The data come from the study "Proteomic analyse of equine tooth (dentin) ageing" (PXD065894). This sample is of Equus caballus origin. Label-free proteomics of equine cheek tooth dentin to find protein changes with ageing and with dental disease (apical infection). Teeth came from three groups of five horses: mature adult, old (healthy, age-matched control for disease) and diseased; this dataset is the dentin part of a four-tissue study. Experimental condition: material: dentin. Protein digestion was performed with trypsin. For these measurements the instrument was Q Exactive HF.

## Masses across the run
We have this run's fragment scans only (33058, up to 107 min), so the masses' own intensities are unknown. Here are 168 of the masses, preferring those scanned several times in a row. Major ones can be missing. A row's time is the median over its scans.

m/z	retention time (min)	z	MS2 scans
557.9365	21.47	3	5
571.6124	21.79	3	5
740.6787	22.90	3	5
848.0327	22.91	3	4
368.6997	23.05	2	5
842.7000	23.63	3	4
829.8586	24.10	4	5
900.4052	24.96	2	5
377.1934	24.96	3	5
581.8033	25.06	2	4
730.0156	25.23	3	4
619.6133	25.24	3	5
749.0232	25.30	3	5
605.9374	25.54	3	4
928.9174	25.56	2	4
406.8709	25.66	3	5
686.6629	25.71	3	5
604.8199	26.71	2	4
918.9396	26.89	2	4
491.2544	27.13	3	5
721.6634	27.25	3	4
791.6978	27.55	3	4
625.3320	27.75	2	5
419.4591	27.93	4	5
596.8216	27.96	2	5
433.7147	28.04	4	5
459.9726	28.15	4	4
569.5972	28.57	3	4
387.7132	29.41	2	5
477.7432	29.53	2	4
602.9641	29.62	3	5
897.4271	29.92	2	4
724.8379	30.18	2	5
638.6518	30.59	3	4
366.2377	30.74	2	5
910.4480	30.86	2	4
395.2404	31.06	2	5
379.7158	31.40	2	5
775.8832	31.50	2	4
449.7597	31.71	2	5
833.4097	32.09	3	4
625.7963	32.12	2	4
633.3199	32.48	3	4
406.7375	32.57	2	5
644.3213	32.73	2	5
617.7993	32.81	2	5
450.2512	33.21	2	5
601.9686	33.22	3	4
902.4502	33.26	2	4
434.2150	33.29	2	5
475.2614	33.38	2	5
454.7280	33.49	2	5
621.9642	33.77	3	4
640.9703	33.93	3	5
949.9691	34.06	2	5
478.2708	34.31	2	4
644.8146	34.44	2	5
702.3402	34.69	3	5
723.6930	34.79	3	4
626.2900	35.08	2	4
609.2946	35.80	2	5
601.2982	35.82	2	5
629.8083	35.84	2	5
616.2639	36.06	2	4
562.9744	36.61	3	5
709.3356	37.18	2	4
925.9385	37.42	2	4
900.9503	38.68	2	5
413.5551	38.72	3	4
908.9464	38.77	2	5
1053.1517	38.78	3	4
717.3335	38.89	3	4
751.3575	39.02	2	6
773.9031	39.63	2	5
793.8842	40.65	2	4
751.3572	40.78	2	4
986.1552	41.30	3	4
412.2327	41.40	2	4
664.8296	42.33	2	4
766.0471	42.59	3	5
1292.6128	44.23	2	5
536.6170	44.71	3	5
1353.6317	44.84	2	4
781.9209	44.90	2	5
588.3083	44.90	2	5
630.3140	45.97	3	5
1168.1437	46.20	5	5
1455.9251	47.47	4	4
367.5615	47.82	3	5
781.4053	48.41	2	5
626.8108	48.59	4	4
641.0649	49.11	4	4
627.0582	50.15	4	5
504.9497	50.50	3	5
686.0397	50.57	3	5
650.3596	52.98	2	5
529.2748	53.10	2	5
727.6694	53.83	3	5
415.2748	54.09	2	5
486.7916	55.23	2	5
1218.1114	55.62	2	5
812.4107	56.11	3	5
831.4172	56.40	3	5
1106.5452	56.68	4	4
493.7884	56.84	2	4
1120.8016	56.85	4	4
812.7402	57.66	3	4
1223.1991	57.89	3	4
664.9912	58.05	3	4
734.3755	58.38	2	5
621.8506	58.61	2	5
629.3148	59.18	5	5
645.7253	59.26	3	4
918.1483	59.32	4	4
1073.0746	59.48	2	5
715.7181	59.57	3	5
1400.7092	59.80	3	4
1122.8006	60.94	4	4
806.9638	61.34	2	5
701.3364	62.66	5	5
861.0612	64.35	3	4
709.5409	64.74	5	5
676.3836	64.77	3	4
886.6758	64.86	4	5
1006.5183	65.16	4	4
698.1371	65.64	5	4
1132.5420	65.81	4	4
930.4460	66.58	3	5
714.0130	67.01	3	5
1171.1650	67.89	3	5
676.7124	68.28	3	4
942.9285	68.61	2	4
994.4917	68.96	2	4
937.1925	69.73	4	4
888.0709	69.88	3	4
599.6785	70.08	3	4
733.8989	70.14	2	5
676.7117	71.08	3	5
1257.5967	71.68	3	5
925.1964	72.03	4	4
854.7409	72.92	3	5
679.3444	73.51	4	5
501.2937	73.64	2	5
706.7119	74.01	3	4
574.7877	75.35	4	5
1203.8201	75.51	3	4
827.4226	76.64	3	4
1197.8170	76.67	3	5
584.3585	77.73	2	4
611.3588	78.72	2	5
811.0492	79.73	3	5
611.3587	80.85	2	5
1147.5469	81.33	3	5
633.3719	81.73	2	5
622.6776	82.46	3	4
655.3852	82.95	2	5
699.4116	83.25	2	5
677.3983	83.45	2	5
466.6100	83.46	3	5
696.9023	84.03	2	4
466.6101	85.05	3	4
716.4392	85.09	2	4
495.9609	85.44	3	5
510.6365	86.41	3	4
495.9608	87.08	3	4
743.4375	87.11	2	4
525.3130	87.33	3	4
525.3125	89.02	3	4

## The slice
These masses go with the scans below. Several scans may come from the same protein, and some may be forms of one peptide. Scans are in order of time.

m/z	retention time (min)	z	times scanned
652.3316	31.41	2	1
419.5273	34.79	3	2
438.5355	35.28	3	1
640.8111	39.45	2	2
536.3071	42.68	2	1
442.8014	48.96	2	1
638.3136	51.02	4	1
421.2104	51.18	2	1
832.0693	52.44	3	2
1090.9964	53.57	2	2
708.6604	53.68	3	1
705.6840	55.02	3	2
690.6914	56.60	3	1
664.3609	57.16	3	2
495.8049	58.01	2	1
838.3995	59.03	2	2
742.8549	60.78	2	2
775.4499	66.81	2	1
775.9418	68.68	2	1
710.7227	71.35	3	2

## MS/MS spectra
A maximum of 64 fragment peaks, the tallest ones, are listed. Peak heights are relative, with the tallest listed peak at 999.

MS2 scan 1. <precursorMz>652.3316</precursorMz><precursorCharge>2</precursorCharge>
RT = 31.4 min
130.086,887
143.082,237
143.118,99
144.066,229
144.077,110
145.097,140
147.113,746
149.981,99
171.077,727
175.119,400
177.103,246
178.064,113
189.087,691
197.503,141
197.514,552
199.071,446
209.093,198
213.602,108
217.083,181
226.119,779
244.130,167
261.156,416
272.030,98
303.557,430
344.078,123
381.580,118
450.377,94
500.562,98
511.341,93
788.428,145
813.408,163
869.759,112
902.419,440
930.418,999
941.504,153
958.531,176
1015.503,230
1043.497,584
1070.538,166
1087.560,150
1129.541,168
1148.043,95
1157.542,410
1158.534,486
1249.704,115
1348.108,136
Fragment ions: [(130.09, "y1-NH3"), (147.11, "y1"), (189.09, "a2"), (199.07, "b2-H2O"), (217.08, "b2"), (244.13, "y2-NH3"), (261.16, "y2"), (788.43, "y6"), (902.42, "a8"), (930.42, "b8"), (941.50, "y8-NH3"), (958.53, "y8"), (1015.50, "a9"), (1043.50, "b9"), (1070.54, "y9-NH3"), (1129.54, "a10"), (1157.54, "b10")]
First choice: DTEGLRQ(deam)ELNK
Match confidence: very strong, 98%
Source protein: Apolipoprotein A-I (APOA1, A0A9L0RR06)

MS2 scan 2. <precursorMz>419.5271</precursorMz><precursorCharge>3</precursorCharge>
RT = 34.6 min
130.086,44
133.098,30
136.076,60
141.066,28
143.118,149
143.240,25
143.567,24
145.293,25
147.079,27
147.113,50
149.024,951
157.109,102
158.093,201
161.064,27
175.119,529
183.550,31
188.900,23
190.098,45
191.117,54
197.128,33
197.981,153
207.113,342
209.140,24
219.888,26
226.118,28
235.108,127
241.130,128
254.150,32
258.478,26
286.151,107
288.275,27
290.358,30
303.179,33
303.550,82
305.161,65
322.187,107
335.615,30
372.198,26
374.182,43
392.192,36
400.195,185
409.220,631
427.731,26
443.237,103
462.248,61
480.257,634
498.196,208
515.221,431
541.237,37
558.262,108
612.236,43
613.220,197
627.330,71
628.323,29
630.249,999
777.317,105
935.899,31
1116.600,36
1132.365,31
Fragment ions: [(157.11, "y1-H2O"), (158.09, "y1-NH3"), (175.12, "y1"), (207.11, "SF-CO internal"), (235.11, "SF internal"), (286.15, "b2"), (305.16, "y2-NH3"), (322.19, "y2"), (372.20, "a3"), (392.19, "y3-NH3"), (400.20, "b3"), (409.22, "y3"), (462.25, "y4-H2O"), (480.26, "y4"), (498.20, "b4-NH3"), (515.22, "b4"), (612.24, "b5-H2O"), (613.22, "b5-NH3"), (627.33, "y5"), (630.25, "b5"), (777.32, "b6")]
First choice: RENDDFASFR
Match confidence: very strong, 99%
Source protein: Histidine-rich glycoprotein (hrg, A0A915VF08)

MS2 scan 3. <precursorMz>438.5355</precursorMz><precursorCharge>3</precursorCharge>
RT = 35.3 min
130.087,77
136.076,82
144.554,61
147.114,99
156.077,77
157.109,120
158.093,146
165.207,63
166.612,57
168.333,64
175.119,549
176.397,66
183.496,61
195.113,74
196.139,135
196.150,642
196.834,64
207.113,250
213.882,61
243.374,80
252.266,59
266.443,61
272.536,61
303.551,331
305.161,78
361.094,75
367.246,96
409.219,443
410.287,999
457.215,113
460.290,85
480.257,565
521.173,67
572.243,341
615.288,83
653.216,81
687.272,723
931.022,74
Relative to scan 2, this peptide measures about 57.03 Da heavier. Recurring here: that scan's y1, y3 and y4. Shifted by that mass: that scan's b3 to 457.22, b4 to 572.24, b5 to 687.27.
Fragment ions: [(157.11, "y1-H2O"), (158.09, "y1-NH3"), (175.12, "y1"), (305.16, "y2-NH3"), (409.22, "y3"), (457.22, "b3"), (480.26, "y4"), (572.24, "b4"), (687.27, "b5")]
First choice: (cam)-RENDDFASFR
Match confidence: weak, 60%
Runners-up: RE(cam)NDDFASFR [very weak, 10%]
Source protein: Histidine-rich glycoprotein (hrg, A0A915VF08), if the peptide is right

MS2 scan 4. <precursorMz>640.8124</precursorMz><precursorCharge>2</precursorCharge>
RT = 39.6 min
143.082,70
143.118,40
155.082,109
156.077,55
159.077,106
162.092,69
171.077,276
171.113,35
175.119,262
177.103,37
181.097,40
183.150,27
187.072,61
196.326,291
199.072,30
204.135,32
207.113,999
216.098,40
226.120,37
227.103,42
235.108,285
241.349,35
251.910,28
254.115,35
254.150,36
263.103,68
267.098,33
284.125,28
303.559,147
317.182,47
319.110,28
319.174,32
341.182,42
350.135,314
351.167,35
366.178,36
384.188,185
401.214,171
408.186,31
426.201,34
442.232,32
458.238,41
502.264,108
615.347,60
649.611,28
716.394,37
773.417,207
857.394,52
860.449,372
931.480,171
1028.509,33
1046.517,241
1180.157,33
Fragment ions: [(159.08, "AS internal"), (175.12, "y1"), (187.07, "DA internal"), (207.11, "a2"), (216.10, "ASG internal"), (227.10, "PE internal"), (235.11, "b2"), (263.10, "FD internal"), (350.14, "b3"), (384.19, "y3-NH3"), (401.21, "y3"), (502.26, "y4"), (615.35, "y5"), (716.39, "y6"), (773.42, "y7"), (860.45, "y8"), (931.48, "y9"), (1028.51, "y10-H2O"), (1046.52, "y10")]
First choice: SFDASGTLTPER
Match confidence: very strong, 99%
Source protein: Olfactomedin like 3 (OLFML3, A0A5F5PWX1)

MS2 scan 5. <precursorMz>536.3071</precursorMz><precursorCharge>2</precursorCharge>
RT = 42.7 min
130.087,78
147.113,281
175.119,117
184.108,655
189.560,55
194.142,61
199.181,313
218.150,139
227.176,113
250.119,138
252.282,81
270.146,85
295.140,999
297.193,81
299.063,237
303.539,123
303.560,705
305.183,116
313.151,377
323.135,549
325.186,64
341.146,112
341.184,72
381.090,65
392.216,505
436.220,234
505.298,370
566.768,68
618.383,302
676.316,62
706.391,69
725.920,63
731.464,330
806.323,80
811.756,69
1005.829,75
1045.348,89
Fragment ions: [(130.09, "y1-NH3"), (147.11, "y1"), (313.15, "a3"), (323.14, "b3-H2O"), (341.15, "b3"), (392.22, "y4"), (436.22, "b4-H2O"), (505.30, "y5"), (618.38, "y6"), (731.46, "y7")]
First choice: QDPLLIGSTK
Match confidence: strong, 90%
Source protein: Fatty acid synthase (FASN, F7DDN1)

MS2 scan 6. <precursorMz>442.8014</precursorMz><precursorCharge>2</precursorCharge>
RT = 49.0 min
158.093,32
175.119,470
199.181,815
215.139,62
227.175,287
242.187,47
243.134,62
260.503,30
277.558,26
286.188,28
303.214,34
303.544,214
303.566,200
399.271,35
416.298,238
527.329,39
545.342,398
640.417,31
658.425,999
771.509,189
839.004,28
Fragment ions: [(158.09, "y1-NH3"), (175.12, "y1"), (199.18, "a2"), (215.14, "IE-CO internal"), (227.18, "b2"), (242.19, "LK internal"), (243.13, "IE internal"), (286.19, "y2-NH3"), (303.21, "y2"), (399.27, "y3-NH3"), (416.30, "y3"), (640.42, "y5-H2O"), (658.43, "y5"), (771.51, "y6")]
First choice: LIEILKR
Match confidence: moderate, 70%
Runners-up: LIIELKR [very weak, 25%]
Source protein: Inositol 1,4,5-triphosphate receptor associated 2 (A0A9L0TP93), if the peptide is right

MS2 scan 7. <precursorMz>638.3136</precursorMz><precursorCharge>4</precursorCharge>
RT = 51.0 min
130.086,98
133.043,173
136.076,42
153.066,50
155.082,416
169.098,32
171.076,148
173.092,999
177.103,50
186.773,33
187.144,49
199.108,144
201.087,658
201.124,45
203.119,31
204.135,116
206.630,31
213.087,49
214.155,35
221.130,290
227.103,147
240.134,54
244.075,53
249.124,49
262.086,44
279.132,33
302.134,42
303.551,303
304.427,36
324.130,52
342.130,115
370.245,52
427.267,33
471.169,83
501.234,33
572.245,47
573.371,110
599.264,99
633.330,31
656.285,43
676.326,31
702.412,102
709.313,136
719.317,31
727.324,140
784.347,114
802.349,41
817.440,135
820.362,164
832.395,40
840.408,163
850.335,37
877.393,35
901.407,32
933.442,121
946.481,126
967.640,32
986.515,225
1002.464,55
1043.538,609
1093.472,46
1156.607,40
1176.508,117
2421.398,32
Fragment ions: [(130.09, "y1-NH3"), (133.04, "imm(C(cam))"), (173.09, "a2"), (201.09, "b2"), (302.13, "b3"), (324.13, "HAD internal"), (342.13, "PED internal"), (370.25, "y3-H2O"), (427.27, "K(cam)QI internal"), (471.17, "PEDE internal"), (573.37, "y4"), (656.29, "PEDEK(cam) internal"), (702.41, "y5"), (784.35, "PEDEK(cam)Q internal"), (817.44, "y6"), (946.48, "y7"), (1043.54, "y8")]
First choice: AETFTFHADIC(cam)TLPEDEK(cam)QIK
Match confidence: very weak, 20%
Runners-up: AETFTFHADIC(cam)TLPEDEKQIK(cam) [very weak, 15%]
Source protein: Albumin (ALB, P35747), if the peptide is right

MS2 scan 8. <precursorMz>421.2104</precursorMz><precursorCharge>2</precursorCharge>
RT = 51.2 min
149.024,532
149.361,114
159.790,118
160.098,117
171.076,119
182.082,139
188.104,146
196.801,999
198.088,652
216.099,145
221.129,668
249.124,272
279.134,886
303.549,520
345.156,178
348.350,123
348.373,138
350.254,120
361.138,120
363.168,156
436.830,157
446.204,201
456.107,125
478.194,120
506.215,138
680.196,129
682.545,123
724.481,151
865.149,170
Fragment ions: [(182.08, "y1"), (221.13, "a2"), (249.12, "b2"), (279.13, "y2"), (345.16, "b3-H2O"), (363.17, "b3"), (446.20, "b4-H2O")]
First choice: TFNTVPY
Match confidence: strong, 95%
Source protein: Carboxylic ester hydrolase (LOC100050685, A0A9L0SFT5)

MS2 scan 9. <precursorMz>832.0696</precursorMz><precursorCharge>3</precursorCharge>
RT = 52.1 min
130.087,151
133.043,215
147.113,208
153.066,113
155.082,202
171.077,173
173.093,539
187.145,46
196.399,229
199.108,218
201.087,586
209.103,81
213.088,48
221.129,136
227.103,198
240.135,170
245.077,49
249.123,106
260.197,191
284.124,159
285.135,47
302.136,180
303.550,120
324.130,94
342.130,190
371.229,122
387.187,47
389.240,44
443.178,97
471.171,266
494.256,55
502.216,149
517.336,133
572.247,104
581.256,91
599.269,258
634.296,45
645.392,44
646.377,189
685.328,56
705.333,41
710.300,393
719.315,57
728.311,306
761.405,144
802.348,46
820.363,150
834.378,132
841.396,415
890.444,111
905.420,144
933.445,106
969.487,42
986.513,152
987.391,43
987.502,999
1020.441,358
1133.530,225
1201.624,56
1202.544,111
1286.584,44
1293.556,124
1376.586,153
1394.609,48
Fragment ions: [(130.09, "y1-NH3"), (133.04, "imm(C(cam))"), (147.11, "y1"), (173.09, "a2"), (199.11, "PE-CO internal"), (201.09, "b2"), (209.10, "HA internal"), (221.13, "TF-CO internal"), (227.10, "PE internal"), (245.08, "ED internal"), (249.12, "TF internal"), (260.20, "y2"), (284.12, "b3-H2O"), (285.14, "FH internal"), (302.14, "b3"), (324.13, "HAD internal"), (342.13, "PED internal"), (371.23, "y3-H2O"), (387.19, "EKQ(deam) internal"), (389.24, "y3"), (471.17, "PEDE internal"), (494.26, "y8^2+"), (502.22, "EDEK internal"), (517.34, "y4"), (599.27, "PEDEK internal"), (646.38, "y5"), (728.31, "PEDEKQ(deam) internal"), (761.41, "y6"), (834.38, "b7"), (890.44, "y7"), (905.42, "b8"), (969.49, "y8-H2O"), (987.50, "y8"), (1020.44, "b9"), (1133.53, "b10"), (1201.62, "y10"), (1293.56, "b11"), (1376.59, "b12-H2O"), (1394.61, "b12")]
First choice: AETFTFHADIC(cam)TLPEDEKQ(deam)IK
Match confidence: strong, 95%
Source protein: Albumin (ALB, P35747)

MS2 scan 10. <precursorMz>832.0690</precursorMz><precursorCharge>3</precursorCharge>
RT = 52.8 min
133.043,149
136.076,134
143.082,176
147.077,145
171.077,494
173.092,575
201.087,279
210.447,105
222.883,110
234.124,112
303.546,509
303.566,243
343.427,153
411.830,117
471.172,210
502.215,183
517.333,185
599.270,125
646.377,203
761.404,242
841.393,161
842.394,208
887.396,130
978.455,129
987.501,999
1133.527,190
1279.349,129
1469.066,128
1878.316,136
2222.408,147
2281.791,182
The same precursor as scan 9. The peaks in common include that scan's b2, b10, y4, y5, y6 and y8.
Fragment ions: [(133.04, "imm(C(cam))"), (173.09, "a2"), (201.09, "b2"), (471.17, "PEDE internal"), (502.22, "EDEK internal"), (517.33, "y4"), (599.27, "PEDEK internal"), (646.38, "y5"), (761.40, "y6"), (987.50, "y8"), (1133.53, "b10")]
First choice: AETFTFHADIC(cam)TLPEDEKQ(deam)IK
Match confidence: moderate, 80%
Source protein: Albumin (ALB, P35747), if the peptide is right

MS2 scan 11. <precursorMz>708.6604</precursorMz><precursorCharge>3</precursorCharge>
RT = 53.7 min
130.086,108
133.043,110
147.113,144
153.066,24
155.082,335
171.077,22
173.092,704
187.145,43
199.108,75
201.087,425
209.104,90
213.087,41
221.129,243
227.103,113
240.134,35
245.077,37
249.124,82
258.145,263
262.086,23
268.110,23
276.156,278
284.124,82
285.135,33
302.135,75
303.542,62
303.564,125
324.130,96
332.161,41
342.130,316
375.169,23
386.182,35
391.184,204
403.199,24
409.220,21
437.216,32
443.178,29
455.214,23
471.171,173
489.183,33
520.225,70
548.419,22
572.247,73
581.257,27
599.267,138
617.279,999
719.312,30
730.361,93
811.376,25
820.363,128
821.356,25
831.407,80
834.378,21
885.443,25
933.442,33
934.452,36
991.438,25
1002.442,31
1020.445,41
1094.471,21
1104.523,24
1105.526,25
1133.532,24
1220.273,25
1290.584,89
Against scan 9, this peptide measures about 370.23 Da lighter. The peaks in common include that scan's b2, b3, b7, b9, b10 and y1. Shifted by that mass: scan 9's y5 to 276.16 (y2 here), y6 to 391.18 (y3 here), y7 to 520.23 (y4 here), y8 to 617.28 (y5 here), y10 to 831.41 (y7 here).
Fragment ions: [(130.09, "y1-NH3"), (133.04, "imm(C(cam))"), (147.11, "y1"), (173.09, "a2"), (199.11, "PE-CO internal"), (201.09, "b2"), (209.10, "HA internal"), (221.13, "TF-CO internal"), (227.10, "PE internal"), (245.08, "ED internal"), (249.12, "TF internal"), (258.15, "y2-H2O"), (262.09, "C(cam)T internal"), (276.16, "y2"), (284.12, "b3-H2O"), (285.14, "FH internal"), (302.14, "b3"), (324.13, "HAD internal"), (342.13, "PED internal"), (375.17, "IC(cam)T internal"), (386.18, "TFH internal"), (391.18, "y3"), (437.22, "HADI internal"), (455.21, "LPED internal"), (471.17, "PEDE internal"), (520.23, "y4"), (599.27, "y5-H2O"), (617.28, "y5"), (730.36, "y6"), (831.41, "y7"), (834.38, "b7"), (991.44, "y8"), (1002.44, "b9-H2O"), (1020.45, "b9"), (1104.52, "y9"), (1105.53, "a10"), (1133.53, "b10"), (1290.58, "y11")]
First choice: AETFTFHADIC(cam)TLPEDEK
Match confidence: very strong, 99%
Source protein: Albumin (ALB, P35747)

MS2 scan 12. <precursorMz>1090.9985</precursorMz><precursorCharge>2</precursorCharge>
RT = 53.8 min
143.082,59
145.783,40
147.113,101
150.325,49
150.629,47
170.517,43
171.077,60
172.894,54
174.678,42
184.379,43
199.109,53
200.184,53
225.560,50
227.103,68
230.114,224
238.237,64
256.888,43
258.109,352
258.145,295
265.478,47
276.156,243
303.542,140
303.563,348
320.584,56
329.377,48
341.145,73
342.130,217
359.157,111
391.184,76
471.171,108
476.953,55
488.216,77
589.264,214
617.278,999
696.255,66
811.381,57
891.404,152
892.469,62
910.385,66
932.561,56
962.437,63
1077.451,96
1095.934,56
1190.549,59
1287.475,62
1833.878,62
Against scan 11, this peptide measures about 57.02 Da heavier. Recurring here: that scan's y1, y2, y3 and y5. Shifted by that mass: that scan's b2 to 258.11, b3 to 359.16, b7 to 891.40, b10 to 1190.55.
Fragment ions: [(147.11, "y1"), (199.11, "PE-CO internal"), (227.10, "PE internal"), (230.11, "a2"), (258.11, "b2"), (258.15, "y2-H2O"), (276.16, "y2"), (341.15, "b3-H2O"), (342.13, "PED internal"), (359.16, "b3"), (391.18, "y3"), (471.17, "PEDE internal"), (488.22, "b4-H2O"), (589.26, "b5-H2O"), (617.28, "y5"), (891.40, "b7"), (962.44, "b8"), (1190.55, "b10")]
First choice: (cam)-AETFTFHADIC(cam)TLPEDEK
Match confidence: moderate, 70%
Runners-up: AE(cam)TFTFHADIC(cam)TLPEDEK [very weak, 5%]
Source protein: Albumin (ALB, P35747), if the peptide is right

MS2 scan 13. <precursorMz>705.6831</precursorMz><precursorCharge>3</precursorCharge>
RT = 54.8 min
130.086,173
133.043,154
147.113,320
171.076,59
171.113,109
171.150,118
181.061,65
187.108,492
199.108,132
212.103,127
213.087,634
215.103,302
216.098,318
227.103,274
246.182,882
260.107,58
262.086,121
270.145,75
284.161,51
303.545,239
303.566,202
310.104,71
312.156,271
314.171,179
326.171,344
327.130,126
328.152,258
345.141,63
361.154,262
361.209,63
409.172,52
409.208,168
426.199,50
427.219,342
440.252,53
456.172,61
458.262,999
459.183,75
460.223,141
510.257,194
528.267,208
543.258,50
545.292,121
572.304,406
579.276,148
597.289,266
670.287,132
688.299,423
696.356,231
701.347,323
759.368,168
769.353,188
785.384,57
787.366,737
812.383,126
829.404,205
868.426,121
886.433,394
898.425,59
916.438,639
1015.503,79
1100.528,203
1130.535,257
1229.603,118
Fragment ions: [(130.09, "y1-NH3"), (133.04, "imm(C(cam))"), (147.11, "y1"), (171.11, "a2"), (187.11, "VS internal"), (199.11, "b2"), (212.10, "NP internal"), (213.09, "PD internal"), (215.10, "VD internal"), (216.10, "SQ internal"), (227.10, "PE internal"), (246.18, "y2"), (260.11, "C(cam)V internal"), (262.09, "TC(cam) internal"), (312.16, "PDV internal"), (314.17, "VVD internal"), (326.17, "PEV internal"), (327.13, "NPD internal"), (328.15, "b3"), (345.14, "SQE internal"), (361.15, "VTC(cam) internal"), (361.21, "y3"), (409.21, "b4-H2O"), (426.20, "NPDV internal"), (427.22, "b4"), (440.25, "y4-H2O"), (456.17, "ENPD internal"), (458.26, "y4"), (459.18, "SQEN internal"), (460.22, "VTC(cam)V internal"), (510.26, "b5-H2O"), (528.27, "b5"), (572.30, "y5"), (670.29, "b6-H2O"), (688.30, "b6"), (701.35, "y6"), (759.37, "a7"), (769.35, "b7-H2O"), (785.38, "y14-H2O^2+"), (787.37, "b7"), (812.38, "y7-NH3"), (829.40, "y7"), (868.43, "b8-H2O"), (886.43, "b8"), (898.43, "y8-H2O"), (916.44, "y8"), (1015.50, "y9"), (1100.53, "b10"), (1130.54, "y10"), (1229.60, "y11")]
First choice: TPEVTC(cam)VVVDVSQENPDVK
Match confidence: very strong, 99%
Source protein: Immunoglobulin gamma 1 heavy chain constant region (IGHC1, Q95M34)

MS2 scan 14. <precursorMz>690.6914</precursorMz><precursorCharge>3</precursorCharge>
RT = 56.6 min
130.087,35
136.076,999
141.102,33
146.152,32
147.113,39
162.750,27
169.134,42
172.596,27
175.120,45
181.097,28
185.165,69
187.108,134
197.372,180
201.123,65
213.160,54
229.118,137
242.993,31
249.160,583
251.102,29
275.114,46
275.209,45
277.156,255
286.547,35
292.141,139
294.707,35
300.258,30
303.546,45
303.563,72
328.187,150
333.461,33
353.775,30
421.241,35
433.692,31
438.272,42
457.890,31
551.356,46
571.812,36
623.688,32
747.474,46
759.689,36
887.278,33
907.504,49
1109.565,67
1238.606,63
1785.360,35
Fragment ions: [(130.09, "y1-NH3"), (136.08, "imm(Y)"), (147.11, "y1"), (185.17, "LV-CO internal"), (201.12, "LD-CO internal"), (213.16, "LV internal"), (229.12, "LD internal"), (249.16, "a2"), (275.21, "y2"), (277.16, "b2"), (328.19, "VLD internal"), (421.24, "y3-NH3"), (438.27, "y3"), (551.36, "y4"), (747.47, "y6"), (907.50, "y7"), (1109.57, "y9"), (1238.61, "y10")]
First choice: YLVLDVEESDC(cam)PVLYKK
Match confidence: very strong, 99%
Source protein: Histidine-rich glycoprotein (hrg, A0A915VF08)

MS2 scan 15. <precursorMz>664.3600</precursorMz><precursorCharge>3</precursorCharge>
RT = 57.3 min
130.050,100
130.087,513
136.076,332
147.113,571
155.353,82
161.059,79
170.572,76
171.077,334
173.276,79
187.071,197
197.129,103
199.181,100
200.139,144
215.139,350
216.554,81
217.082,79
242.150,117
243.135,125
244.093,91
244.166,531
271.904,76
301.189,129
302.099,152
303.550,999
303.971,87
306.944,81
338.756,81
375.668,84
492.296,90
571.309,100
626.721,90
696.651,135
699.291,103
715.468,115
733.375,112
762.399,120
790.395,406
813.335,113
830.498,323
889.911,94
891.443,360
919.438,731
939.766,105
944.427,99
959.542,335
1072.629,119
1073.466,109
Fragment ions: [(130.09, "y1-NH3"), (147.11, "y1"), (244.09, "GGE internal"), (715.47, "y6"), (733.38, "b9"), (762.40, "a10"), (790.40, "b10"), (830.50, "y7"), (891.44, "a11"), (919.44, "b11"), (959.54, "y8"), (1072.63, "y9")]
First choice: RPPGGPGGGGELEN(deam)TLQLIK
Match confidence: moderate, 80%
Runners-up: RPPGGPGGGGELENTLQ(deam)LIK [very weak, 10%]
Source protein: Olfactomedin like 3 (OLFML3, A0A5F5PWX1)

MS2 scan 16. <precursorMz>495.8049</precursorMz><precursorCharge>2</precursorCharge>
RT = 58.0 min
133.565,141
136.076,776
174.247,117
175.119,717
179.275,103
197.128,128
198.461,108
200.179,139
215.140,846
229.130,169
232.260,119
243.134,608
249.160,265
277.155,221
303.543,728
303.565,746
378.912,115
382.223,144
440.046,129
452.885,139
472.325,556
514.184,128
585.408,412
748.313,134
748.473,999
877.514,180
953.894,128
Fragment ions: [(136.08, "imm(Y)"), (175.12, "y1"), (215.14, "a2"), (229.13, "y2-NH3"), (243.13, "b2"), (249.16, "YL-CO internal"), (277.16, "YL internal"), (472.33, "y4"), (585.41, "y5"), (748.47, "y6"), (877.51, "y7")]
First choice: LEYLLLAR
Match confidence: very strong, 99%
Source protein: Insulin-like growth factor-binding protein complex acid labile subunit (IGFALS, A0A3Q2LBE4)

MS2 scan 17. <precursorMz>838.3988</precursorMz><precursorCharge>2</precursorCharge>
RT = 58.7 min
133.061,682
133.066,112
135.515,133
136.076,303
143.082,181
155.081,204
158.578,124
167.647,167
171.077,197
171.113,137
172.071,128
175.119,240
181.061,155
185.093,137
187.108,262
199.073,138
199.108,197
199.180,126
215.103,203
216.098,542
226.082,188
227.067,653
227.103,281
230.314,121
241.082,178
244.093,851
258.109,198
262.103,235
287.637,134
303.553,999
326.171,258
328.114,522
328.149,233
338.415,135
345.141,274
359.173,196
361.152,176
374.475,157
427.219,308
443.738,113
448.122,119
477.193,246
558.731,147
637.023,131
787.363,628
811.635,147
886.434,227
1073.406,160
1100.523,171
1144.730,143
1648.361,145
Compared with scan 13, this peptide measures about 439.24 Da lighter. Shared peaks include that scan's b2, b3, b4, b7, b8 and b10. Moved by the same mass: scan 13's y5 to 133.06 (y1 here), y6 to 262.10 (y2 here), y8 to 477.19 (y4 here).
Fragment ions: [(133.06, "y1"), (171.11, "a2"), (199.11, "b2"), (244.09, "y2-H2O"), (262.10, "y2"), (326.17, "PEV internal"), (328.15, "b3"), (345.14, "SQE internal"), (359.17, "C(cam)VV internal"), (361.15, "VTC(cam) internal"), (427.22, "b4"), (477.19, "y4"), (787.36, "b7"), (886.43, "b8"), (1100.52, "b10")]
First choice: TPEVTC(cam)VVVDVSQEN
Match confidence: very strong, 99%
Source protein: Immunoglobulin gamma 1 heavy chain constant region (IGHC1, Q95M34)

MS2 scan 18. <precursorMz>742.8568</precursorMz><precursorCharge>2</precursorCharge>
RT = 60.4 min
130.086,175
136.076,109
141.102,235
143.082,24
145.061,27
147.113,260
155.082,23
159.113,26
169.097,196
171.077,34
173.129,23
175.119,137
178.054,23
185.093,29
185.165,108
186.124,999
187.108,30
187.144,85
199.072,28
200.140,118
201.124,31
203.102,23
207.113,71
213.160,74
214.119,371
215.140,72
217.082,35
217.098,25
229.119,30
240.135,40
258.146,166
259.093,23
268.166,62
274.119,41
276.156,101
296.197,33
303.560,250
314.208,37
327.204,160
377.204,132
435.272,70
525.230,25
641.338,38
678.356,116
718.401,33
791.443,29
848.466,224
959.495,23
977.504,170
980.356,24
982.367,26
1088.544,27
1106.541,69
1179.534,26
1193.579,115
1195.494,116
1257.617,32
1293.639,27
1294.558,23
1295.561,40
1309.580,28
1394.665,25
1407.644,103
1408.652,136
Fragment ions: [(145.06, "b2"), (175.12, "y1"), (274.12, "b3-H2O"), (435.27, "y3"), (678.36, "y5"), (791.44, "y6"), (848.47, "y7"), (959.50, "y8-H2O"), (977.50, "y8"), (1088.54, "y9-H2O"), (1106.54, "y9"), (1193.58, "y10")]
First choice: GSFSEQ(deam)GINEFLR
Match confidence: very strong, 99%
Source protein: Protein disulfide-isomerase A6 (PDIA6, A0A5F5PFG7)

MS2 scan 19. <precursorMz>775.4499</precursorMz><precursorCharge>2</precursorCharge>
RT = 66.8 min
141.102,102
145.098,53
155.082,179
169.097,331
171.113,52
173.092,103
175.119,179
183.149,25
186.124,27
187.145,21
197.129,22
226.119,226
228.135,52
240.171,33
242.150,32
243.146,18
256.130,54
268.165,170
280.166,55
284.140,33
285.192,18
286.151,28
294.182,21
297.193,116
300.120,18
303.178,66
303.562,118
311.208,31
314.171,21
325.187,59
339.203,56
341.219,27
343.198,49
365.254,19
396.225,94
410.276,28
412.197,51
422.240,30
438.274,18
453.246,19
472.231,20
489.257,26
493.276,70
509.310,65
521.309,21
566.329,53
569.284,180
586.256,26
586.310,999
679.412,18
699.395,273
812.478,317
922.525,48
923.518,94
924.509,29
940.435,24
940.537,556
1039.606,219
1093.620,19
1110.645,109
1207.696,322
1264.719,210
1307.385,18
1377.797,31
Fragment ions: [(141.10, "PA-CO internal"), (145.10, "a2"), (155.08, "b2-H2O"), (169.10, "PA internal"), (171.11, "LG internal"), (173.09, "b2"), (175.12, "y1"), (226.12, "GPA internal"), (228.14, "VQ internal"), (242.15, "QL internal"), (268.17, "b3-H2O"), (284.14, "PW internal"), (286.15, "y2-NH3"), (303.18, "y2"), (325.19, "b4-H2O"), (339.20, "LGPA internal"), (341.22, "VQL internal"), (343.20, "b4"), (396.23, "PAVQ internal"), (412.20, "PWQ internal"), (422.24, "b5-H2O"), (472.23, "y3-NH3"), (489.26, "y3"), (493.28, "b6-H2O"), (509.31, "PAVQL internal"), (569.28, "y4-NH3"), (586.31, "y4"), (699.40, "y5"), (812.48, "y6"), (923.52, "y7-NH3"), (940.54, "y7"), (1039.61, "y8"), (1093.62, "y9-NH3"), (1110.65, "y9"), (1207.70, "y10"), (1264.72, "y11"), (1377.80, "y12")]
First choice: ATLGPAVQLLPWQR
Match confidence: very strong, 99%
Source protein: Complement factor D (A0A3Q2LBP6)

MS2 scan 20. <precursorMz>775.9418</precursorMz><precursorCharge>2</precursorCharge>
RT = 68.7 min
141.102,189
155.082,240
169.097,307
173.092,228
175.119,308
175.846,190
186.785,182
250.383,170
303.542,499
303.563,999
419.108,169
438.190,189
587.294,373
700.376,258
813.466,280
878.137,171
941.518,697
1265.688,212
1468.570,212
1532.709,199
Relative to scan 19, this peptide measures about 0.98 Da heavier. Recurring here: that scan's b2 and y1. Moved by the same mass: scan 19's y4 to 587.29, y5 to 700.38, y6 to 813.47, y7 to 941.52, y11 to 1265.69.
Fragment ions: [(141.10, "PA-CO internal"), (155.08, "b2-H2O"), (169.10, "PA internal"), (173.09, "b2"), (175.12, "y1"), (587.29, "y4"), (700.38, "y5"), (813.47, "y6"), (941.52, "y7"), (1265.69, "y11")]
First choice: ATLGPAVQLLPWQ(deam)R
Match confidence: strong, 95%
Source protein: Complement factor D (A0A3Q2LBP6)

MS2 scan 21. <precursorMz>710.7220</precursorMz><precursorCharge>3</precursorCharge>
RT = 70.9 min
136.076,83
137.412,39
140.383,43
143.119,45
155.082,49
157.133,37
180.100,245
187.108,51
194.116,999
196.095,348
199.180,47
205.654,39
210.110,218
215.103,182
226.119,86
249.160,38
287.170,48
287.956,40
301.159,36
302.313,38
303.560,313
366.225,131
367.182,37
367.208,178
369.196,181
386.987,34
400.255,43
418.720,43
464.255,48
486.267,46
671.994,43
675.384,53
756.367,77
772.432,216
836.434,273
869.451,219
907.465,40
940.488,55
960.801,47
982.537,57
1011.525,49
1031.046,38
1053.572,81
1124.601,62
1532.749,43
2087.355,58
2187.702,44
Fragment ions: [(136.08, "imm(Y)"), (249.16, "a2"), (287.17, "y3-CH4SO"), (400.26, "y4-CH4SO"), (418.72, "y8^2+"), (464.26, "y4"), (675.38, "y7-CH4SO"), (756.37, "b6"), (772.43, "y8-CH4SO"), (836.43, "y8"), (869.45, "b7"), (907.47, "y9"), (982.54, "b8"), (1053.57, "b9"), (1124.60, "b10")]
First choice: LYLDHNLIAAVAPGAFLGM(ox)K
Match confidence: strong, 90%
Source protein: Insulin-like growth factor-binding protein complex acid labile subunit (IGFALS, A0A3Q2LBE4)

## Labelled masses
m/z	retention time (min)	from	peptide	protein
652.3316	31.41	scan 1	DTEGLRQ(deam)ELNK	APOA1
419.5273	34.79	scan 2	RENDDFASFR	hrg
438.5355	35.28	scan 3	(cam)-RENDDFASFR (uncertain)	hrg, if the peptide is right
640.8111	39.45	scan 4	SFDASGTLTPER	OLFML3
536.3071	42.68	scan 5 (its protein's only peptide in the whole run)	QDPLLIGSTK	FASN (rests on one peptide)
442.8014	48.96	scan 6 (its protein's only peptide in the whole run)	LIEILKR (uncertain)	Inositol 1,4,5-triphosphate receptor associated 2 (A0A9L0TP93), if the peptide is right (rests on one peptide)
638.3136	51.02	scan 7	AETFTFHADIC(cam)TLPEDEK(cam)QIK (only a guess)	ALB, if the peptide is right
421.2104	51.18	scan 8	TFNTVPY	Carboxylic ester hydrolase (A0A9L0SFT5)
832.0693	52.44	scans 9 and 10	AETFTFHADIC(cam)TLPEDEKQ(deam)IK	ALB
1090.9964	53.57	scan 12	(cam)-AETFTFHADIC(cam)TLPEDEK (uncertain)	ALB, if the peptide is right
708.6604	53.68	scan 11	AETFTFHADIC(cam)TLPEDEK	ALB
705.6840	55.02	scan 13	TPEVTC(cam)VVVDVSQENPDVK	IGHC1
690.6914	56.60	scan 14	YLVLDVEESDC(cam)PVLYKK	hrg
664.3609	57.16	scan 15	RPPGGPGGGGELEN(deam)TLQLIK (site uncertain)	OLFML3
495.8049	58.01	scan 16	LEYLLLAR	IGFALS
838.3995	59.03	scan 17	TPEVTC(cam)VVVDVSQEN	IGHC1
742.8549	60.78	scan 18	GSFSEQ(deam)GINEFLR	PDIA6
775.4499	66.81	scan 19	ATLGPAVQLLPWQR	Complement factor D (A0A3Q2LBP6)
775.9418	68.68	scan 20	ATLGPAVQLLPWQ(deam)R	Complement factor D (A0A3Q2LBP6)
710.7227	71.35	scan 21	LYLDHNLIAAVAPGAFLGM(ox)K	IGFALS

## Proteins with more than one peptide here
- Scans 2 and 14: 2 peptides of Histidine-rich glycoprotein (hrg, A0A915VF08). These scans cover residues 71-87 and 170-179 of its 509 residues. Scan 3 may belong here too.
- Scans 4 and 15: 2 peptides of Olfactomedin like 3 (OLFML3, A0A5F5PWX1). These scans cover residues 204-223 and 328-339 of its 386 residues.
- Scans 9 and 11: 2 peptides of Albumin (ALB, P35747). These scans cover residues 527-547 of its 607 residues. Scans 7, 10 and 12 may belong here too.
- Scans 13 and 17: 2 peptides of Immunoglobulin gamma 1 heavy chain constant region (IGHC1, Q95M34). These scans cover residues 144-162 of its 337 residues.
- Scans 16 and 21: 2 peptides of Insulin-like growth factor-binding protein complex acid labile subunit (IGFALS, A0A3Q2LBE4). These scans cover residues 485-504 and 698-705 of its 843 residues.